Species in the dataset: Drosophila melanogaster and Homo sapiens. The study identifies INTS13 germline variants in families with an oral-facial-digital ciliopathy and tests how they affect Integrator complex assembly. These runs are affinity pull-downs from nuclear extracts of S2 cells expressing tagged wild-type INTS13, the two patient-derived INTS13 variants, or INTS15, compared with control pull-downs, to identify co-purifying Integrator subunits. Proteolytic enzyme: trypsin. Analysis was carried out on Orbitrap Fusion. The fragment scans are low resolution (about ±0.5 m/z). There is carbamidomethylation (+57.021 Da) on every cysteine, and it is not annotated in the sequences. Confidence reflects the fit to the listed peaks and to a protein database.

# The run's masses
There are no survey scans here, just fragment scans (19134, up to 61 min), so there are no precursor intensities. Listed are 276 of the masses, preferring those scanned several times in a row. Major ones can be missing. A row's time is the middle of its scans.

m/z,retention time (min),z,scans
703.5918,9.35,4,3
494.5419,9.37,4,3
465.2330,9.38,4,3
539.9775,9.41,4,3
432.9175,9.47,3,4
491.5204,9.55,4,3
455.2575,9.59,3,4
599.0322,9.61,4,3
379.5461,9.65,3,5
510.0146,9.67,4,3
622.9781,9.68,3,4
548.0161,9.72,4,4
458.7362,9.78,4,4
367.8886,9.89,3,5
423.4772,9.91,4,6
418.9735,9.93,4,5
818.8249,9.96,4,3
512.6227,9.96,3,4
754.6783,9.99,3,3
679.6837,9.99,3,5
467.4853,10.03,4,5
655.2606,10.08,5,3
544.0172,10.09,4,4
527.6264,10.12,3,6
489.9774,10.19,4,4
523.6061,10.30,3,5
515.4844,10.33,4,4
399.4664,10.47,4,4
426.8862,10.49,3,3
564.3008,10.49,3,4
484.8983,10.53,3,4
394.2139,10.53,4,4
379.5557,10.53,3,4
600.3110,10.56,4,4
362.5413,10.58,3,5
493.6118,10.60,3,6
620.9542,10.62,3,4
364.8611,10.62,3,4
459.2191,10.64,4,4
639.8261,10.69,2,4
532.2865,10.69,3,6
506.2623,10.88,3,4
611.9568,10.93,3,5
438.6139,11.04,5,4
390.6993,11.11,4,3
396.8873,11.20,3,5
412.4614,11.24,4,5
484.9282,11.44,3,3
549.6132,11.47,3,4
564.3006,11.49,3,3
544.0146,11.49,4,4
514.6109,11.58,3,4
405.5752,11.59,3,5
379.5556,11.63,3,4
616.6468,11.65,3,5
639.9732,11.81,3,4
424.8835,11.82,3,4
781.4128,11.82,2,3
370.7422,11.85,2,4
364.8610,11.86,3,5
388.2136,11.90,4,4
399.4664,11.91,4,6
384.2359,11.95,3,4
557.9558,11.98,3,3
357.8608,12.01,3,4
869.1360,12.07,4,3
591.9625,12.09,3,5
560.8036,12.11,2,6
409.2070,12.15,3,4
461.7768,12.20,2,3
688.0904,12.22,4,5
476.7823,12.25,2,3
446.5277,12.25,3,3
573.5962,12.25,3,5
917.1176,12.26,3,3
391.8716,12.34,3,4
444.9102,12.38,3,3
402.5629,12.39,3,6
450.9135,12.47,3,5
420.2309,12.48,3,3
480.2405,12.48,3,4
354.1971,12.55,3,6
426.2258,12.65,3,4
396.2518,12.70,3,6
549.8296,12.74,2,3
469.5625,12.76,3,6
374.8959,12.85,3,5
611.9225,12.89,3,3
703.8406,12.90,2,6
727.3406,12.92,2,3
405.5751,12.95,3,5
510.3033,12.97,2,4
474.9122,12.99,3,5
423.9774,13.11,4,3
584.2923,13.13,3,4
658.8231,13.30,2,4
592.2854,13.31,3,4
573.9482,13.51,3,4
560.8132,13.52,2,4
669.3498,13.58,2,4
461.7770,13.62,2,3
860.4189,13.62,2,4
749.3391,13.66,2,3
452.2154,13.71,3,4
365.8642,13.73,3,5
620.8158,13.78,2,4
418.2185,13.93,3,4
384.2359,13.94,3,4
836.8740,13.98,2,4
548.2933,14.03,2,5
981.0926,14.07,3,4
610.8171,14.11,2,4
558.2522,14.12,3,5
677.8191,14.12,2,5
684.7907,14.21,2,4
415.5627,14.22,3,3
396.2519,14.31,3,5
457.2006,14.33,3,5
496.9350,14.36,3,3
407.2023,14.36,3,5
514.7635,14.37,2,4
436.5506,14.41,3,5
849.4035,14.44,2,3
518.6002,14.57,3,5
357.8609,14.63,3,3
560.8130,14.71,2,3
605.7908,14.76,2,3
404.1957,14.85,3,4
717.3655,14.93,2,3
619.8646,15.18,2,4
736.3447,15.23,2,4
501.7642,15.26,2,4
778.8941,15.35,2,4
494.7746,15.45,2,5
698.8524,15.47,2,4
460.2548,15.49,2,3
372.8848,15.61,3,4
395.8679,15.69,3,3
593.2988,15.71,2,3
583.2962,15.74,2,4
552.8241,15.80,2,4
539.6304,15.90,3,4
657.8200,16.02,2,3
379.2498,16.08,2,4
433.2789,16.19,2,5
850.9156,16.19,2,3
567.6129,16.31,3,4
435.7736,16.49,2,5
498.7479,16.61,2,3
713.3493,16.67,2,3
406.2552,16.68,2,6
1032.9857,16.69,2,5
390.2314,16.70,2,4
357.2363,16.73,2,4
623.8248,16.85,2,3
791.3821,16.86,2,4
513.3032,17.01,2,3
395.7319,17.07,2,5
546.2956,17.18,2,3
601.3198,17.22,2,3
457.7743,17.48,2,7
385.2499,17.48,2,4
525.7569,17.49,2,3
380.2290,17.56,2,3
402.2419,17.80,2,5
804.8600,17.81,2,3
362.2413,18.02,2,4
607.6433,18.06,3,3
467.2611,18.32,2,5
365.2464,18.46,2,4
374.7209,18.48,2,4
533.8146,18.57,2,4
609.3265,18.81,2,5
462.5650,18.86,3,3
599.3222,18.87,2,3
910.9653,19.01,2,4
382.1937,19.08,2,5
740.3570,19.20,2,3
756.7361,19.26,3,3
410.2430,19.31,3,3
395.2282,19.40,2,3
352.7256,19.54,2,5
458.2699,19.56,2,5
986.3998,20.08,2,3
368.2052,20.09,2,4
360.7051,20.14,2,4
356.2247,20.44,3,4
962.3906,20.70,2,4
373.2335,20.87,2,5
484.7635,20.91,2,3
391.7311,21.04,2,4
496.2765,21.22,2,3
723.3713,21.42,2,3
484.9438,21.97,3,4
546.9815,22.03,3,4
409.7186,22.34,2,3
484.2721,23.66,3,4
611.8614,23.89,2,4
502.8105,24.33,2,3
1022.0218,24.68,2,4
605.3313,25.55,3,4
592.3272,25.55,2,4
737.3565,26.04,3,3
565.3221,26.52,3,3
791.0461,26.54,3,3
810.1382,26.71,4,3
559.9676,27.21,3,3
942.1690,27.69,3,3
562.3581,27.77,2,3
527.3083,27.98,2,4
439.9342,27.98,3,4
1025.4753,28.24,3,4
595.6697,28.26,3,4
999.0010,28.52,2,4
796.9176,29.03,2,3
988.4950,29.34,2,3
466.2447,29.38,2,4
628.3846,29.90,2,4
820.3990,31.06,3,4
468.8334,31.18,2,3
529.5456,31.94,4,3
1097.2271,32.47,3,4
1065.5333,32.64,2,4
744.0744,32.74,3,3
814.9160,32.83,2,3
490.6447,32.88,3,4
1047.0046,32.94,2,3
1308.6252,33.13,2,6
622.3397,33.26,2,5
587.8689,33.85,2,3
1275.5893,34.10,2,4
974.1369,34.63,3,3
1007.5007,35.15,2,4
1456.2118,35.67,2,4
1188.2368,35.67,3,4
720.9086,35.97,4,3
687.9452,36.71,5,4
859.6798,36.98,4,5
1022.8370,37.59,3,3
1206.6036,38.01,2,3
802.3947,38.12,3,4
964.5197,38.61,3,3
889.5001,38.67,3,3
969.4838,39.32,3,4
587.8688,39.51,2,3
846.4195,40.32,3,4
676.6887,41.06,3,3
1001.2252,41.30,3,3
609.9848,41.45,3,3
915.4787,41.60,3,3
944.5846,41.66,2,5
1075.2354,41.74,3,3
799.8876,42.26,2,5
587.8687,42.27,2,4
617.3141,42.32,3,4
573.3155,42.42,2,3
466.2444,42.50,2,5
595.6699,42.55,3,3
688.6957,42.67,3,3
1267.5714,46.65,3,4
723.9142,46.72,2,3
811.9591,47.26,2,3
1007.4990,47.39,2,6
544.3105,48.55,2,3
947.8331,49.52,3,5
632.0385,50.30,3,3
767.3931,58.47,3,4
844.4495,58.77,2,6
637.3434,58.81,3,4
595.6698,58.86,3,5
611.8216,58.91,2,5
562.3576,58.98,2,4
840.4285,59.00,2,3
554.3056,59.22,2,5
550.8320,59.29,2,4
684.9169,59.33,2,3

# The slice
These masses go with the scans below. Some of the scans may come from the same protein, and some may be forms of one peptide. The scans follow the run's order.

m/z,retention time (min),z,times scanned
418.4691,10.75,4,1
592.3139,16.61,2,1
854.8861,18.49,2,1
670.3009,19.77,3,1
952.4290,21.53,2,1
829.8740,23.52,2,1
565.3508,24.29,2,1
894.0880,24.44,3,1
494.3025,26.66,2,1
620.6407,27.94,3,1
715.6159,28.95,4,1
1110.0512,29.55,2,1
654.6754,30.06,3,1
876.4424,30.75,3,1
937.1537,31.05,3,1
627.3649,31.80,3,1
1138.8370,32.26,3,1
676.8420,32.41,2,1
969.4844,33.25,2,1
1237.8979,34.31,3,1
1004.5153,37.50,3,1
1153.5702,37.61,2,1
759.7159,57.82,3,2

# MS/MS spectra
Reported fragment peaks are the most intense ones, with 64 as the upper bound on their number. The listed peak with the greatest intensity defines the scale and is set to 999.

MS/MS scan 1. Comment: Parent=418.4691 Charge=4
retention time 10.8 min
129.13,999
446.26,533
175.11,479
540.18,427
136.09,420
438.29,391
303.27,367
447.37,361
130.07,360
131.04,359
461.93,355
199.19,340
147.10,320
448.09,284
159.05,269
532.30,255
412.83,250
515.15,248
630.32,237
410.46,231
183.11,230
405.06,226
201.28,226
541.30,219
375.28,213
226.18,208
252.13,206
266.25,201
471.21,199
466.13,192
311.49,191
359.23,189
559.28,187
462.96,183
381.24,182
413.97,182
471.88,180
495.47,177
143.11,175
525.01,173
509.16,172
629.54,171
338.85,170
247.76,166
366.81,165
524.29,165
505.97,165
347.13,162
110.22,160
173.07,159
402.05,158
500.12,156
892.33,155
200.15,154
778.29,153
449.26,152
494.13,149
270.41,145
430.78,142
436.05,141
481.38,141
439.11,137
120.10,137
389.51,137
First choice: IISATGVHNHTPHMR
How sure: good
Source protein: RT01152p (CG31160, A0AVX5)
Peak annotations:
| m/z | ion |
|---|---|
| 110.22 | H immonium |
| 175.11 | y1 |
| 199.19 | a2 |
| 540.18 | y4 |
| 778.29 | y6 |
| 892.33 | y7 |

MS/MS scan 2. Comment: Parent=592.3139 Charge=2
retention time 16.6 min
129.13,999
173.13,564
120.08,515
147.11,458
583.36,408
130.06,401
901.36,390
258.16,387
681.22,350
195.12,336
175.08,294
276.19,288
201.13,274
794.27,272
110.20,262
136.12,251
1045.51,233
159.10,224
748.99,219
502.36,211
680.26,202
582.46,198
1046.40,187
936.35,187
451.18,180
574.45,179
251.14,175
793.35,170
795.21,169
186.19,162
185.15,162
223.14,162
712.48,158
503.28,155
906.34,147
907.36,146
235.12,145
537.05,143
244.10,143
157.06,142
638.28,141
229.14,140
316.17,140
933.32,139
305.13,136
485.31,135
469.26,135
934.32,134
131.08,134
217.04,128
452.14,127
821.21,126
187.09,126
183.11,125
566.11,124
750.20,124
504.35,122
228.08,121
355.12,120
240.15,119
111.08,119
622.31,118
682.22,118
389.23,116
First choice: KEPPDLLEDK
How sure: speculative
Lower-ranked matches: EKPPDLLEDK (speculative)
Peak annotations, assuming the first:
| m/z | ion |
|---|---|
| 129.13 | y1-H2O |
| 147.11 | y1 |
| 240.15 | b2-H2O |
| 244.10 | y2-H2O |
| 258.16 | b2 |
| 355.12 | b3 |
| 583.36 | precursor-H2O++ |
| 680.26 | b6 |
| 793.35 | b7 |

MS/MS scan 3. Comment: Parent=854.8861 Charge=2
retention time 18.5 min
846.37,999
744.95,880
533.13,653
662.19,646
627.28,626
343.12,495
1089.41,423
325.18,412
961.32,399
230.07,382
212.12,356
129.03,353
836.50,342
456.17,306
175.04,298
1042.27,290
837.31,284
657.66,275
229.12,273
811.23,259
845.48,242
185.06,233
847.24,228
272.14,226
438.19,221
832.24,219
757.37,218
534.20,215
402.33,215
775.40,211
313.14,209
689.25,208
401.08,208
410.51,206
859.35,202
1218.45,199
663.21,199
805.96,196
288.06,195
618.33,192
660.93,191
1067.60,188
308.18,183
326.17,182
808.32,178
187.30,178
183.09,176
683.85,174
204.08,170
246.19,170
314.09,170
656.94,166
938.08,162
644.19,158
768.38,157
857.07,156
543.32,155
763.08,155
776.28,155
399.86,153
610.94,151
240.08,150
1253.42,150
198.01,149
First choice: TTQCEQDALEMQVR
How sure: firm
Source protein: Mediator of RNA polymerase II transcription subunit 22 (MED22, Q9V439)
Peak annotations:
| m/z | ion |
|---|---|
| 175.04 | y1 |
| 185.06 | b2-H2O |
| 533.13 | y4 |
| 534.20 | y4 isotope |
| 644.19 | y5-H2O |
| 662.19 | y5 |
| 663.21 | y5 isotope |
| 775.40 | y6 |
| 846.37 | y7 |
| 847.24 | y7 isotope |
| 961.32 | y8 |
| 1089.41 | y9 |
| 1218.45 | y10 |

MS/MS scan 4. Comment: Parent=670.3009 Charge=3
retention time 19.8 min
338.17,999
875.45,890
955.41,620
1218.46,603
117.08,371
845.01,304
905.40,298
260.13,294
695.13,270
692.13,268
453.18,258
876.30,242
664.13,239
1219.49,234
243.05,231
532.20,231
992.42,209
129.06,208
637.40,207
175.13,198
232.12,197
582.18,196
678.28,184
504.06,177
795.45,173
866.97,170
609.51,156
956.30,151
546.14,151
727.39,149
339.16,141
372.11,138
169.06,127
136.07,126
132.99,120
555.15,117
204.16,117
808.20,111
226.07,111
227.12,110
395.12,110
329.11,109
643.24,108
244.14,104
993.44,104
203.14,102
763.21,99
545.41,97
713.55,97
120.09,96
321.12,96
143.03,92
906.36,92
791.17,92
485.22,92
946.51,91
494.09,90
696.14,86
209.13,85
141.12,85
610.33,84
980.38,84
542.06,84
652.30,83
First choice: VCCYAHPESPLIEDYR
How sure: firm
Source protein: Transcription initiation factor IIB (TfIIB, P29052)
Peak annotations:
| m/z | ion |
|---|---|
| 136.07 | Y immonium |
| 175.13 | y1 |
| 232.12 | a2 |
| 260.13 | b2 |
| 321.12 | y2-NH3 |
| 338.17 | y2 |
| 453.18 | y3 |
| 555.15 | a4 |
| 582.18 | y4 |
| 637.40 | y15+++ |
| 678.28 | y11++ or y5-NH3 |
| 695.13 | y5 |
| 696.14 | y5 isotope |
| 791.17 | b6 |
| 795.45 | y13++ |
| 808.20 | y6 |
| 875.45 | y14++ |
| 905.40 | y7 |
| 906.36 | y7 isotope |
| 955.41 | y15++ |
| 992.42 | y8 |
| 993.44 | y8 isotope |
| 1218.46 | y10 |
| 1219.49 | y10 isotope |

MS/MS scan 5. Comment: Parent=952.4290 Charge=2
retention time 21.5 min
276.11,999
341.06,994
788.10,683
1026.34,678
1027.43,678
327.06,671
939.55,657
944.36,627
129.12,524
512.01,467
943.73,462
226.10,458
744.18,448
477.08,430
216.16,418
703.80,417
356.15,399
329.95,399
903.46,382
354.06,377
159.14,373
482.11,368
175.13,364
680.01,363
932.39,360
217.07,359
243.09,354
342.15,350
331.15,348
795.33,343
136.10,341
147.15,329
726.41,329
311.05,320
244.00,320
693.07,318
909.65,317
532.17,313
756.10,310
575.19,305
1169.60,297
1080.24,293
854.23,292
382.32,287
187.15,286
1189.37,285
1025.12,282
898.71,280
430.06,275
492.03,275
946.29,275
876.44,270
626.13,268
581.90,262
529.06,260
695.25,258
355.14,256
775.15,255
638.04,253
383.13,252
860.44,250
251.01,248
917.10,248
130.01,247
First choice: VPDNMASYGSSYGAIDTR
How sure: good
Source protein: Katanin p80 WD40 repeat-containing subunit B1 (kat80, Q9NHF0)
Peak annotations:
| m/z | ion |
|---|---|
| 136.10 | Y immonium |
| 175.13 | y1 |
| 276.11 | y2 |
| 529.06 | a5 |
| 575.19 | y5 |
| 795.33 | y7 |
| 854.23 | y16++ |
| 860.44 | b8-H2O |
| 943.73 | precursor-H2O++ |
| 1026.34 | y10 |
| 1189.37 | y11 |

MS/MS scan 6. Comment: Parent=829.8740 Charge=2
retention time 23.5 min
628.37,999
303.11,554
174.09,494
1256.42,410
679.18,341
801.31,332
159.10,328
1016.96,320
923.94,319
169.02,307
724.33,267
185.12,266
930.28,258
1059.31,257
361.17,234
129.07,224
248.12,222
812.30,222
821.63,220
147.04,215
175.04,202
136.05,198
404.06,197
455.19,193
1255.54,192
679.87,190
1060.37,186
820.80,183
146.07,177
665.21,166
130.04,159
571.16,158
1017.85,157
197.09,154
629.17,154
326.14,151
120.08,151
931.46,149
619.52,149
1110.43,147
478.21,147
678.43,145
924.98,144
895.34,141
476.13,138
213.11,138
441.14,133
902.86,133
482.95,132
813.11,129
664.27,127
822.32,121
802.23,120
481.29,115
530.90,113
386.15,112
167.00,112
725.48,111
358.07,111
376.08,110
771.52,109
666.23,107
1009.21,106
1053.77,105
First choice: [Acetyl]-METPVEEHGMDLTK
How sure: firm
Source protein: GST-containing FLYWCH zinc-finger protein (gfzf, Q6NP69)
Peak annotations:
| m/z | ion |
|---|---|
| 129.07 | y1-H2O |
| 146.07 | a1 |
| 147.04 | y1 |
| 174.09 | b1 |
| 248.12 | y2 |
| 303.11 | b2 |
| 361.17 | y3 |
| 376.08 | a3 |
| 386.15 | b3-H2O |
| 404.06 | b3 |
| 476.13 | y4 |
| 628.37 | y11++ |
| 664.27 | y6 |
| 679.18 | y12++ |
| 801.31 | y7 |
| 802.23 | y7 isotope |
| 820.80 | precursor-H2O++ |
| 930.28 | y8 |
| 931.46 | y8 isotope |
| 1059.31 | y9 |
| 1060.37 | y9 isotope |
| 1255.54 | y11 |

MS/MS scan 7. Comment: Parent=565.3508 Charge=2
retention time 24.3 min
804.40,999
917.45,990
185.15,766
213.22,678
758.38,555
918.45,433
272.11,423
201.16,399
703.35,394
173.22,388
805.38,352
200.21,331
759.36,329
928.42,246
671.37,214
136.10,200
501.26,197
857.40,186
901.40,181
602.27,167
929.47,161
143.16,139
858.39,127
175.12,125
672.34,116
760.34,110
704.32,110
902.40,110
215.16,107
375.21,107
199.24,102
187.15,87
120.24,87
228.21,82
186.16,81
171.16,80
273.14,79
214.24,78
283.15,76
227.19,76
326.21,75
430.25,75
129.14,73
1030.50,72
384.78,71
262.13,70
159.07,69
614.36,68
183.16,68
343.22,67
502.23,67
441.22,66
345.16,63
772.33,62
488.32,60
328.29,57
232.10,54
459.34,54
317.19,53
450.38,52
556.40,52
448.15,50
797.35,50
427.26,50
First choice: VLITTNILSR
How sure: firm
Source protein: DEAD-box helicase Dbp80 (Dbp80, O61305)
Peak annotations:
| m/z | ion |
|---|---|
| 175.12 | y1 |
| 185.15 | a2 |
| 213.22 | b2 |
| 262.13 | y2 |
| 326.21 | b3 |
| 375.21 | y3 |
| 427.26 | b4 |
| 459.34 | y8++ |
| 488.32 | y4 |
| 556.40 | precursor-H2O++ |
| 602.27 | y5 |
| 614.36 | a6 |
| 703.35 | y6 |
| 704.32 | y6 isotope |
| 804.40 | y7 |
| 805.38 | y7 isotope |
| 917.45 | y8 |
| 918.45 | y8 isotope |
| 1030.50 | y9 |

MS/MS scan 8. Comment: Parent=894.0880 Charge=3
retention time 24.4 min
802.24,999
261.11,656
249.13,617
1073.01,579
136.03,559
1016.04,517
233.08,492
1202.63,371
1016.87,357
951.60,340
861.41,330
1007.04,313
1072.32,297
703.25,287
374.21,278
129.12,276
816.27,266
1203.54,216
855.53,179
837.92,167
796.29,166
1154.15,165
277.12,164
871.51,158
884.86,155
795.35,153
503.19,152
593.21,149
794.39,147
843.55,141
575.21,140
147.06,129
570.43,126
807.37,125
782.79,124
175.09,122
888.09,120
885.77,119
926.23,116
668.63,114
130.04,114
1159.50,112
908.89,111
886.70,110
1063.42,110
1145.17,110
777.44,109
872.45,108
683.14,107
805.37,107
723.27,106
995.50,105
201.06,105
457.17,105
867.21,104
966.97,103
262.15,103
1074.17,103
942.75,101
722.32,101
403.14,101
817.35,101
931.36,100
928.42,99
First choice: YLPYLECGLQHSCQDIGANSINK
How sure: firm
Source protein: Inosine-5'-monophosphate dehydrogenase (ras, Q07152)
Peak annotations:
| m/z | ion |
|---|---|
| 129.12 | y1-H2O |
| 136.03 | Y immonium |
| 147.06 | y1 |
| 249.13 | a2 |
| 261.11 | y2 |
| 277.12 | b2 |
| 374.21 | y3 or b3 |
| 575.21 | y5 |
| 703.25 | y7 |
| 722.32 | y13++ or b12-H2O++ |
| 777.44 | y14-H2O++ |
| 802.24 | y21+++ or b13-H2O++ |
| 871.51 | y16++ |
| 888.09 | precursor-H2O+++ |
| 931.36 | y9 |
| 951.60 | y17++ |
| 1007.04 | y18-H2O++ |
| 1016.04 | y18++ |
| 1072.32 | y19++ |
| 1145.17 | b20-H2O++ or y20-H2O++ |
| 1154.15 | y20++ or b20++ |
| 1202.63 | y21++ |

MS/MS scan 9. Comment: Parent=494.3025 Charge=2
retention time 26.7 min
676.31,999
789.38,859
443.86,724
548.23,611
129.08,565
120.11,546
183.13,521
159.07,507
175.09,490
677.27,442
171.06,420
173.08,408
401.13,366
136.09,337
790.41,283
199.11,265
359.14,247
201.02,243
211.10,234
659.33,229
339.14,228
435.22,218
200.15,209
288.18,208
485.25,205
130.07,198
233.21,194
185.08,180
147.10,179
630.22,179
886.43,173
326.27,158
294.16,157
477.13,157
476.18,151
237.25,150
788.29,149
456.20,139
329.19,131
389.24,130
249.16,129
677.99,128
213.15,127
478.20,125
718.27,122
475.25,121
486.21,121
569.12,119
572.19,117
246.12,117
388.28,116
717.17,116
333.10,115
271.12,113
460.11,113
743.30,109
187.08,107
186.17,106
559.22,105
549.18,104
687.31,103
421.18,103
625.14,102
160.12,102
First choice: TPLQFLIR
How sure: firm
Source protein: MYND-type zinc finger-containing chromatin reader Zmynd8 (Zmynd8, Q7KRS9)
Peak annotations:
| m/z | ion |
|---|---|
| 120.11 | F immonium |
| 171.06 | a2 |
| 175.09 | y1 |
| 199.11 | b2 |
| 271.12 | y2-NH3 |
| 288.18 | y2 |
| 294.16 | b3-H2O |
| 401.13 | y3 |
| 443.86 | y7++ |
| 485.25 | precursor-H2O++ |
| 548.23 | y4 |
| 549.18 | y4 isotope |
| 569.12 | b5-H2O |
| 659.33 | y5-NH3 |
| 676.31 | y5 |
| 677.27 | y5 isotope |
| 789.38 | y6 |
| 790.41 | y6 isotope |
| 886.43 | y7 |

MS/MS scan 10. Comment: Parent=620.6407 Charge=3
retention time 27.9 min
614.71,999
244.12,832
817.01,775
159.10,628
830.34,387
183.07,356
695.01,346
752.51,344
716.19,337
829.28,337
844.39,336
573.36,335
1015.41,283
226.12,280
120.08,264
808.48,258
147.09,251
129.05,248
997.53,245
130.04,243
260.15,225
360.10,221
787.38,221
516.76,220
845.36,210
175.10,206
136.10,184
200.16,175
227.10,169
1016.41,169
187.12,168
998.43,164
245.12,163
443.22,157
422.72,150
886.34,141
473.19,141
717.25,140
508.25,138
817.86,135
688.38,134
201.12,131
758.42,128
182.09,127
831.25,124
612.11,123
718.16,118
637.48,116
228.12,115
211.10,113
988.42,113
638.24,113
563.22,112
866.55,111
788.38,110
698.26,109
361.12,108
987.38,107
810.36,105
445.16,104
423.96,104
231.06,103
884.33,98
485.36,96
First choice: unknown

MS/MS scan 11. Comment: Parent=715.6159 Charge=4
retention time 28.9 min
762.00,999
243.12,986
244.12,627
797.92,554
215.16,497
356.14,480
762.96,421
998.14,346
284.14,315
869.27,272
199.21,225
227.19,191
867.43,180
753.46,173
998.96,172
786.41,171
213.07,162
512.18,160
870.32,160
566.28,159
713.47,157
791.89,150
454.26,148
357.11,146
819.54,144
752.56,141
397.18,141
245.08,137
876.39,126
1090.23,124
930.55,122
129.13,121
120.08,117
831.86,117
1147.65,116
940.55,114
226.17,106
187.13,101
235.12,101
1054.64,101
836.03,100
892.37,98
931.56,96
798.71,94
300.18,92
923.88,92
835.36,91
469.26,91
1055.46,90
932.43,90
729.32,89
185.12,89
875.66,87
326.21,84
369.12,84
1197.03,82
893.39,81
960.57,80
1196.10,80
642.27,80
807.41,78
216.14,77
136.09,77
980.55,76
First choice: IEILPDALDELDPHSHTAYSSTPLPK
How sure: firm
Source protein: GST-containing FLYWCH zinc-finger protein (gfzf, Q6NP69)
Peak annotations:
| m/z | ion |
|---|---|
| 136.09 | Y immonium |
| 215.16 | a2 |
| 243.12 | b2 |
| 244.12 | y2 |
| 356.14 | b3 |
| 454.26 | y4 |
| 469.26 | b4 |
| 566.28 | b5 |
| 642.27 | y6 |
| 713.47 | y13++ |
| 729.32 | y7 |
| 762.00 | y14++ |
| 786.41 | b14++ |
| 797.92 | y22+++ |
| 819.54 | y15++ |
| 835.36 | b23+++ or y23+++ |
| 876.39 | y16++ |
| 892.37 | y8 |
| 940.55 | y17++ |
| 980.55 | b9 |
| 998.14 | y18++ |
| 1054.64 | y19++ |
| 1090.23 | y20++ |
| 1147.65 | y21++ |
| 1196.10 | y22++ |

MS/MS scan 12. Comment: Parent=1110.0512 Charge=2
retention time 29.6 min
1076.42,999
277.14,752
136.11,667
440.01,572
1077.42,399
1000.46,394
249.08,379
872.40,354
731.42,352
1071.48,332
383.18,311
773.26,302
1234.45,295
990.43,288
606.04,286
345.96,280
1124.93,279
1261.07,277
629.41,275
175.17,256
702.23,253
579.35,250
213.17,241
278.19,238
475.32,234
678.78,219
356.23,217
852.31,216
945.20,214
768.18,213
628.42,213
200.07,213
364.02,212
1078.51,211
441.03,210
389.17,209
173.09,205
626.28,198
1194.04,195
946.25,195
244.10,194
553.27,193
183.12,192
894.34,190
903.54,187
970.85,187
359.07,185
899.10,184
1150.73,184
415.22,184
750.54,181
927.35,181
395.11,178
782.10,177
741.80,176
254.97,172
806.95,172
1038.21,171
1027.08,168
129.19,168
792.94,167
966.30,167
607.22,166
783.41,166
First choice: YLYLSTEDYAQVANLNSVR
How sure: firm
Source protein: Acetyl-CoA carboxylase, isoform A (Acc, A1Z784)
Peak annotations:
| m/z | ion |
|---|---|
| 175.17 | y1 |
| 249.08 | a2 |
| 277.14 | b2 |
| 440.01 | b3 |
| 441.03 | b3 isotope |
| 475.32 | y4 |
| 553.27 | b4 |
| 702.23 | y6 |
| 773.26 | y7 |
| 852.31 | b7-H2O |
| 872.40 | y8 |
| 1000.46 | y9 |
| 1071.48 | y10 |
| 1234.45 | y11 |

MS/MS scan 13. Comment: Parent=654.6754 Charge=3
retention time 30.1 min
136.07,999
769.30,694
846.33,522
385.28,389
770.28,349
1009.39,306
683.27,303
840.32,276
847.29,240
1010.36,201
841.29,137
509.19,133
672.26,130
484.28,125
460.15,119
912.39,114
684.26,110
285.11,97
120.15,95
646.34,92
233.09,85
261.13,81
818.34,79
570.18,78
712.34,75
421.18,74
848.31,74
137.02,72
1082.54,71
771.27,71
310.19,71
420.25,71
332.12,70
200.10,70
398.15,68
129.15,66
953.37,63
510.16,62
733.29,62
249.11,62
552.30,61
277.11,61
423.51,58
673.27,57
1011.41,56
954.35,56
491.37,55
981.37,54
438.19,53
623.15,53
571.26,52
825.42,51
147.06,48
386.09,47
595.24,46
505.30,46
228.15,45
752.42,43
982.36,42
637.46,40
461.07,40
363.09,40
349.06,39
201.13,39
First choice: FHITALYYLAPYAQYK
How sure: firm
Source protein: 60S ribosome subunit biogenesis protein NIP7 homolog (anon-WO0118547.410, Q9VC28)
Peak annotations:
| m/z | ion |
|---|---|
| 136.07 | Y immonium |
| 147.06 | y1 |
| 285.11 | b2 |
| 310.19 | y2 |
| 385.28 | y6++ |
| 398.15 | b3 |
| 438.19 | y3 |
| 505.30 | b8++ |
| 509.19 | y4 |
| 552.30 | b5-H2O |
| 570.18 | b5 |
| 646.34 | b11++ |
| 672.26 | y5 |
| 673.27 | y5 isotope |
| 683.27 | b6 |
| 684.26 | b6 isotope |
| 769.30 | y6 |
| 770.28 | y6 isotope |
| 840.32 | y7 |
| 841.29 | y7 isotope |
| 846.33 | b7 |
| 847.29 | b7 isotope |
| 953.37 | y8 |
| 1009.39 | b8 |
| 1010.36 | b8 isotope |

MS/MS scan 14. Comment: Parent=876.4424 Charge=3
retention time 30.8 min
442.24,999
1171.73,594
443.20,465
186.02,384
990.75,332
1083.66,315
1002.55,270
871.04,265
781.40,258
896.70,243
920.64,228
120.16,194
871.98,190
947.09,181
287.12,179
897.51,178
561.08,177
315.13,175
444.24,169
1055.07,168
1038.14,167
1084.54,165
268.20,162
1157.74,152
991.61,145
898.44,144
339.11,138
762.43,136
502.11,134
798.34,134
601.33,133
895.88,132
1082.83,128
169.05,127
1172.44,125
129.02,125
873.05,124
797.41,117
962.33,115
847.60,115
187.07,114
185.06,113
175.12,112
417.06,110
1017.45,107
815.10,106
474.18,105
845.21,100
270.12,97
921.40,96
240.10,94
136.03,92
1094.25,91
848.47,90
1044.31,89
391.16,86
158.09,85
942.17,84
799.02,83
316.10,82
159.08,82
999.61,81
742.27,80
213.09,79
First choice: NATPGLAYVFAFQDDQSLKDVTAR
How sure: good
Source protein: DNA repair protein complementing XP-C cells homolog (Xpc, Q24595)
Peak annotations:
| m/z | ion |
|---|---|
| 120.16 | F immonium |
| 136.03 | Y immonium |
| 158.09 | a2 or y1-NH3 |
| 169.05 | b2-NH3 |
| 175.12 | y1 |
| 186.02 | b2 |
| 270.12 | b3-NH3 |
| 287.12 | b3 |
| 561.08 | y5 |
| 797.41 | y14++ |
| 871.04 | y15++ |
| 920.64 | y16++ |
| 999.61 | y9-H2O |
| 1017.45 | y9 |
| 1094.25 | y19++ |

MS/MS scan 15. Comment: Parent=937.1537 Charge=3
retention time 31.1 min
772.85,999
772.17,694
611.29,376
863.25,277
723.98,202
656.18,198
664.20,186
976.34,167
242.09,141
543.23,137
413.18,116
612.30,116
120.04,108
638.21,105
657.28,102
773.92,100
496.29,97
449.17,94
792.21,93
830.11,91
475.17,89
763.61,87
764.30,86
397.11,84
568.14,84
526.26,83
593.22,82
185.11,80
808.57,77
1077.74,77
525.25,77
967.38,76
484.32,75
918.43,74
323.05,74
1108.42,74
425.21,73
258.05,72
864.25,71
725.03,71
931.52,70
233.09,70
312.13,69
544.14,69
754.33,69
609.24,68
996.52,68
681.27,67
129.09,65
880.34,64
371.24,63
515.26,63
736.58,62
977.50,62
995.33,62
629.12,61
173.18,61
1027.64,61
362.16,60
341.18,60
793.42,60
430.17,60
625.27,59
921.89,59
First choice: IQETALPTLLADPPQNMIAQSQSGTGK
How sure: firm
Source protein: DEAD-box helicase Dbp80 (Dbp80, O61305)
Peak annotations:
| m/z | ion |
|---|---|
| 242.09 | b2 |
| 362.16 | y4 |
| 397.11 | y8++ |
| 449.17 | y5 |
| 543.23 | b5 |
| 611.29 | y12++ |
| 638.21 | b6-H2O |
| 656.18 | b6 |
| 657.28 | b6 isotope |
| 664.20 | y7 |
| 723.98 | y14++ |
| 772.85 | y15++ |
| 792.21 | y8 |
| 830.11 | y16++ |
| 863.25 | y9 |
| 864.25 | y9 isotope |
| 921.89 | y18++ |
| 967.38 | b9 |
| 976.34 | y10 |
| 977.50 | y10 isotope |

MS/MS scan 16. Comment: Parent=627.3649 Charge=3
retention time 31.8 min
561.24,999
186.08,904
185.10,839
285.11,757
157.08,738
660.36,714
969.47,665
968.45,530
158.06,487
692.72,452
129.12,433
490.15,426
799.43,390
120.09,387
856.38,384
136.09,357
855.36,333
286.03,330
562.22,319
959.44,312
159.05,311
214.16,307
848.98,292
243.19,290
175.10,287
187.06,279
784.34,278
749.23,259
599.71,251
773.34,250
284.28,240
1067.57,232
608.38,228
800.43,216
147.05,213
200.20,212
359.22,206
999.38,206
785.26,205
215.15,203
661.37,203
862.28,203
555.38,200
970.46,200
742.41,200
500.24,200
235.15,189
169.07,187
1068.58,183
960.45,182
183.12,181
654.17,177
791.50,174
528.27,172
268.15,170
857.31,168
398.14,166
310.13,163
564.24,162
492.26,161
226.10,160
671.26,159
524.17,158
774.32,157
First choice: GKLPIVNQAGELVAMIAR
How sure: firm
Source protein: Inosine-5'-monophosphate dehydrogenase (ras, Q07152)
Peak annotations:
| m/z | ion |
|---|---|
| 157.08 | y1-H2O |
| 169.07 | b2-NH3 |
| 175.10 | y1 |
| 186.08 | b2 |
| 359.22 | y3 |
| 490.15 | y4 |
| 492.26 | b5-NH3 |
| 561.24 | y5 |
| 562.22 | y5 isotope |
| 608.38 | b6 |
| 660.36 | y6 |
| 661.37 | y6 isotope |
| 773.34 | y7 |
| 774.32 | y7 isotope |
| 791.50 | y15++ |
| 959.44 | y9 |
| 960.45 | y9 isotope |

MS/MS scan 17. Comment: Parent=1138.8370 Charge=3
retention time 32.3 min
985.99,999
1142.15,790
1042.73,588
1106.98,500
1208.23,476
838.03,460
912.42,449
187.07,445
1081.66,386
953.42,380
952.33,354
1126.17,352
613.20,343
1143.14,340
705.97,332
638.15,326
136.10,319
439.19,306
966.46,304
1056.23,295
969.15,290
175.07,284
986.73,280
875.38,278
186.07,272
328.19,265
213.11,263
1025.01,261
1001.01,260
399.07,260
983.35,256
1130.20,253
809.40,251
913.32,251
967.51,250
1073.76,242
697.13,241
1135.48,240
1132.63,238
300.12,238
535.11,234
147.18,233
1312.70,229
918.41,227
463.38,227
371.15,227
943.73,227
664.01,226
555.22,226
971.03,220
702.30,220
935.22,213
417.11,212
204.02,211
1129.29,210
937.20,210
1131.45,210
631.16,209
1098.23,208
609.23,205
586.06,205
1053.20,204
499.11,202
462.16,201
First choice: ETGELDDLQMAQIFGNYCQEHNEELFQR
How sure: good
Source protein: Acetyl-CoA carboxylase, isoform A (Acc, A1Z784)
Peak annotations:
| m/z | ion |
|---|---|
| 136.10 | Y immonium |
| 175.07 | y1 |
| 213.11 | b2-H2O |
| 399.07 | b4-H2O |
| 417.11 | b4 |
| 912.42 | y14++ |
| 918.41 | y7-NH3 or y22-H2O+++ |
| 935.22 | y7 |
| 983.35 | b9-H2O |
| 985.99 | y15++ |
| 1042.73 | y16++ |
| 1106.98 | y17++ |
| 1132.63 | b10 |
| 1142.15 | y18++ |

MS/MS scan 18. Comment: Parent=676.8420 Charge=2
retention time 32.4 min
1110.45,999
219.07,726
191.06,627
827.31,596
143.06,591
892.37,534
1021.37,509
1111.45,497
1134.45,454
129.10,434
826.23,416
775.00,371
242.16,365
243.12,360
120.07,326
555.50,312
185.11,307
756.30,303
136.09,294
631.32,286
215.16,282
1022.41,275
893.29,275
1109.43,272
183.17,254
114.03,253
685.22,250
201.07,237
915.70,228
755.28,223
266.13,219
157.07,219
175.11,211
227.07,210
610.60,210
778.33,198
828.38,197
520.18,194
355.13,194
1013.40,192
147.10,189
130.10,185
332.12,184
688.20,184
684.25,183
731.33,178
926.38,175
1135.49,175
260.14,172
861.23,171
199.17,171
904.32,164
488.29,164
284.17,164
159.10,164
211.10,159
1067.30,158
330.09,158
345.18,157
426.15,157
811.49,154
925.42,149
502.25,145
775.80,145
First choice: SMLENFEEILK
How sure: firm
Source protein: Mediator of RNA polymerase II transcription subunit 22 (MED22, Q9V439)
Peak annotations:
| m/z | ion |
|---|---|
| 120.07 | F immonium |
| 129.10 | y1-H2O |
| 147.10 | y1 |
| 191.06 | a2 |
| 201.07 | b2-H2O |
| 219.07 | b2 |
| 242.16 | y2-H2O |
| 260.14 | y2 |
| 332.12 | b3 |
| 355.13 | y3-H2O |
| 502.25 | y4 |
| 631.32 | y5 |
| 778.33 | y6 |
| 892.37 | y7 |
| 893.29 | y7 isotope |
| 1021.37 | y8 |
| 1022.41 | y8 isotope |
| 1134.45 | y9 |
| 1135.49 | y9 isotope |

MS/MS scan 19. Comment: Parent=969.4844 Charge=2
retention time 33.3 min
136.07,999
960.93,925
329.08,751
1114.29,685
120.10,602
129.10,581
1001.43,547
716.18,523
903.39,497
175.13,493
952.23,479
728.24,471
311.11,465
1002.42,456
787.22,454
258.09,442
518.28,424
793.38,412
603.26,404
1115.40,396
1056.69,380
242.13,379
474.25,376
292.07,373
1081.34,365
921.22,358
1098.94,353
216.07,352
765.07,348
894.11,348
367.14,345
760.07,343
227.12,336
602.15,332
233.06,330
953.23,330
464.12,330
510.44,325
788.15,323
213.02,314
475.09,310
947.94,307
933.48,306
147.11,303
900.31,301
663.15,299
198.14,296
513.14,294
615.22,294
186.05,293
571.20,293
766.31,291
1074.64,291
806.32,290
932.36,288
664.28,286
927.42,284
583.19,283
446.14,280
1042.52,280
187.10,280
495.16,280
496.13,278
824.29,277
First choice: QSLYQGFITLANYYEK
How sure: firm
Source protein: Cyclosome subunit 8 (cdc23-RA, B8A417)
Peak annotations:
| m/z | ion |
|---|---|
| 120.10 | F immonium |
| 136.07 | Y immonium |
| 147.11 | y1 |
| 216.07 | b2 |
| 329.08 | b3 |
| 602.15 | y4 |
| 716.18 | y5 |
| 787.22 | y6 |
| 806.32 | b7-H2O |
| 824.29 | b7 |
| 900.31 | y7 |
| 1001.43 | y8 |

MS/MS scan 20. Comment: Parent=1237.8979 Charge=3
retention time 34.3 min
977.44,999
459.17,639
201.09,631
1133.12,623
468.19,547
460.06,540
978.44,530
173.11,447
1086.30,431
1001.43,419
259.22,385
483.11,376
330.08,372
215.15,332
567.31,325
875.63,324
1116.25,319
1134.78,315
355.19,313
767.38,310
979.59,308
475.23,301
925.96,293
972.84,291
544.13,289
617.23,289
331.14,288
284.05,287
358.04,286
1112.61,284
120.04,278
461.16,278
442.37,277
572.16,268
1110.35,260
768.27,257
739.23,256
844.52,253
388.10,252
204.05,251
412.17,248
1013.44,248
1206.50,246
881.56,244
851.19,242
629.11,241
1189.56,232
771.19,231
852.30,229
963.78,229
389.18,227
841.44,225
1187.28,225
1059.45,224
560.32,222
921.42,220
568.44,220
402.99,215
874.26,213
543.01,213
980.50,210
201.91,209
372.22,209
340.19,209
First choice: AEEEIGAGDQGIMFGYATDETEECMPLTVVLAHK
How sure: good
Source protein: S-adenosylmethionine synthase (Sams, P40320)
Peak annotations:
| m/z | ion |
|---|---|
| 120.04 | F immonium |
| 173.11 | a2 |
| 201.09 | b2 |
| 284.05 | y2 |
| 330.08 | b3 |
| 355.19 | y3 |
| 459.17 | b4 |
| 468.19 | y4 |
| 567.31 | y5 |
| 572.16 | b5 |
| 629.11 | b6 |
| 739.23 | b8-H2O |
| 767.38 | y7 |
| 977.44 | y9 |
| 1013.44 | y18-H2O++ |
| 1206.50 | y21++ |

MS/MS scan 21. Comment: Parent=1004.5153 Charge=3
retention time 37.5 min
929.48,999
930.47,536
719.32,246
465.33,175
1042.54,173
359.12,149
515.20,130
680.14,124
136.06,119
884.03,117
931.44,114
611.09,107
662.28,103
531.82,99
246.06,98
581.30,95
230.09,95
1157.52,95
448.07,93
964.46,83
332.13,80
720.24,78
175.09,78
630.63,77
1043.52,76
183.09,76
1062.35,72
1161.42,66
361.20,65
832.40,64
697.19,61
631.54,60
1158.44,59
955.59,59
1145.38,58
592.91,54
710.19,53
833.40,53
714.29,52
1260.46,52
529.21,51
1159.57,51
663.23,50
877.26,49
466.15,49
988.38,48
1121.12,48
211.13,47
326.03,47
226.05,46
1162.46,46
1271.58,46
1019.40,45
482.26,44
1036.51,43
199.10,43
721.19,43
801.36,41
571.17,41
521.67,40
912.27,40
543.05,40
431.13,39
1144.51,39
First choice: ITENAGQYQGVVVYSMNDLPLGFGVLAR
How sure: firm
Source protein: 60S ribosome subunit biogenesis protein NIP7 homolog (anon-WO0118547.410, Q9VC28)
Peak annotations:
| m/z | ion |
|---|---|
| 136.06 | Y immonium |
| 175.09 | y1 |
| 230.09 | y4++ or b4++ |
| 246.06 | y2 |
| 326.03 | b3-H2O |
| 359.12 | y3 |
| 465.33 | y9++ |
| 515.20 | y5 |
| 529.21 | b5 |
| 531.82 | b10++ |
| 581.30 | b11++ |
| 662.28 | y6 |
| 663.23 | y6 isotope |
| 697.19 | b7-NH3 |
| 714.29 | b7 |
| 719.32 | y7 |
| 720.24 | y7 isotope |
| 832.40 | y8 |
| 877.26 | b8 |
| 929.48 | y9 |
| 930.47 | y9 isotope |
| 988.38 | b9-NH3 |
| 1042.54 | y10 |
| 1043.52 | y10 isotope |
| 1062.35 | b10 |
| 1144.51 | b11-NH3 |
| 1157.52 | y11 |
| 1158.44 | y11 isotope |
| 1161.42 | b11 |
| 1162.46 | b11 isotope |
| 1260.46 | b12 |
| 1271.58 | y12 |

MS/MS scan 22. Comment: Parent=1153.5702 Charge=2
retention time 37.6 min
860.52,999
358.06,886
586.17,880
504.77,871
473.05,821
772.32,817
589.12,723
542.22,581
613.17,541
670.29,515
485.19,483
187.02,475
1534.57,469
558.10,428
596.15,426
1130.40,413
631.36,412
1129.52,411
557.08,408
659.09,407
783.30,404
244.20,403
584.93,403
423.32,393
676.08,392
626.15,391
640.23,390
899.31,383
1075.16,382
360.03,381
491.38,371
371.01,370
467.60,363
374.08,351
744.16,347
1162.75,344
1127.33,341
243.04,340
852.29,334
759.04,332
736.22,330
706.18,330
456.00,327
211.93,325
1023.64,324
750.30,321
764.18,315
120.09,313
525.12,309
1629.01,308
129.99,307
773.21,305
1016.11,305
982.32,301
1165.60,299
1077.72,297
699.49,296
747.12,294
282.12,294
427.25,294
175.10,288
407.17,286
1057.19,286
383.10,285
First choice: LDDELWPTALEYLASSQGAAR
How sure: firm
Source protein: IP09724p (Dmel\CG15877, Q9W019)
Peak annotations:
| m/z | ion |
|---|---|
| 175.10 | y1 |
| 374.08 | y4 |
| 473.05 | b4 |
| 586.17 | b5 |
| 589.12 | y6 |
| 676.08 | y7 |
| 747.12 | y8 |
| 772.32 | b6 |
| 773.21 | b6 isotope |
| 860.52 | y9 |
| 1023.64 | y10 |
| 1534.57 | y15 |

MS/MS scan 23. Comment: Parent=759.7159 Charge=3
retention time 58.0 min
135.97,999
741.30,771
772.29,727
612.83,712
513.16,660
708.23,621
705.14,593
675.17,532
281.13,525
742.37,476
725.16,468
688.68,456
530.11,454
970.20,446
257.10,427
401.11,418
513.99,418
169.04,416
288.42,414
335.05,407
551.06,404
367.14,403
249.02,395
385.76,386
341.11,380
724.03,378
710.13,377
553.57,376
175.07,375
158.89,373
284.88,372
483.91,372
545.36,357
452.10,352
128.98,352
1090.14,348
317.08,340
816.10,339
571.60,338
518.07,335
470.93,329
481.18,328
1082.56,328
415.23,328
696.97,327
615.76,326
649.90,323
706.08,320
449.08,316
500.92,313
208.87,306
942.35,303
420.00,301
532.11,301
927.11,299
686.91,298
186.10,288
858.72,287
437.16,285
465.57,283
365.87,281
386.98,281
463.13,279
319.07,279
First choice: not identified

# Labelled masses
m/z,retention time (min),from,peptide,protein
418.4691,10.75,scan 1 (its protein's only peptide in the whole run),IISATGVHNHTPHMR,RT01152p (A0AVX5) (rests on one peptide)
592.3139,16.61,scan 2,KEPPDLLEDK (only a guess),-
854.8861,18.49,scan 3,TTQCEQDALEMQVR,MED22
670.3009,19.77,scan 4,VCCYAHPESPLIEDYR,TfIIB
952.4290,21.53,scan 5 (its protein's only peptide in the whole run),VPDNMASYGSSYGAIDTR,kat80 (rests on one peptide)
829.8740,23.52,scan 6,[Acetyl]-METPVEEHGMDLTK,gfzf
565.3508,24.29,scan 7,VLITTNILSR,Dbp80
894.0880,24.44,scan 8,YLPYLECGLQHSCQDIGANSINK,ras
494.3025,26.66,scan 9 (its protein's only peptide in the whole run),TPLQFLIR,Zmynd8 (rests on one peptide)
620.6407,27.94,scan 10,no label,-
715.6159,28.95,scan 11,IEILPDALDELDPHSHTAYSSTPLPK,gfzf
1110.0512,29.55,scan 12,YLYLSTEDYAQVANLNSVR,Acc
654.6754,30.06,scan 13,FHITALYYLAPYAQYK,60S ribosome subunit biogenesis protein NIP7 homolog (Q9VC28)
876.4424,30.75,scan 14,NATPGLAYVFAFQDDQSLKDVTAR,Xpc
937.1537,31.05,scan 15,IQETALPTLLADPPQNMIAQSQSGTGK,Dbp80
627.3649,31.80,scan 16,GKLPIVNQAGELVAMIAR,ras
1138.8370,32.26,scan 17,ETGELDDLQMAQIFGNYCQEHNEELFQR,Acc
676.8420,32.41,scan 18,SMLENFEEILK,MED22
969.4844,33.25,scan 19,QSLYQGFITLANYYEK,cdc23-RA
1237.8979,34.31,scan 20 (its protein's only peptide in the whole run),AEEEIGAGDQGIMFGYATDETEECMPLTVVLAHK,Sams (rests on one peptide)
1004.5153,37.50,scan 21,ITENAGQYQGVVVYSMNDLPLGFGVLAR,60S ribosome subunit biogenesis protein NIP7 homolog (Q9VC28)
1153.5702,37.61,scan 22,LDDELWPTALEYLASSQGAAR,IP09724p (Q9W019)
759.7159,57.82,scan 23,no label,-

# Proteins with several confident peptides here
- Scans 3 and 18: 2 peptides of Mediator of RNA polymerase II transcription subunit 22 (MED22, Q9V439). These scans cover residues 31-41 and 54-67 of its 143 residues.
- Scans 6 and 11: 2 peptides of GST-containing FLYWCH zinc-finger protein (gfzf, Q6NP69). These scans cover residues 1-14 and 538-563 of its 1045 residues.
- Scans 7 and 15: 2 peptides of DEAD-box helicase Dbp80 (Dbp80, O61305). These scans cover residues 99-125 and 367-376 of its 460 residues.
- Scans 8 and 16: 2 peptides of Inosine-5'-monophosphate dehydrogenase (ras, Q07152). These scans cover residues 226-243 and 479-501 of its 537 residues.
- Scans 12 and 17: 2 peptides of Acetyl-CoA carboxylase, isoform A (Acc, A1Z784). These scans cover residues 1440-1467 and 1881-1899 of its 2482 residues.
- Scans 13 and 21: 2 peptides of 60S ribosome subunit biogenesis protein NIP7 homolog (anon-WO0118547.410, Q9VC28). These scans cover residues 81-96 and 121-148 of its 180 residues.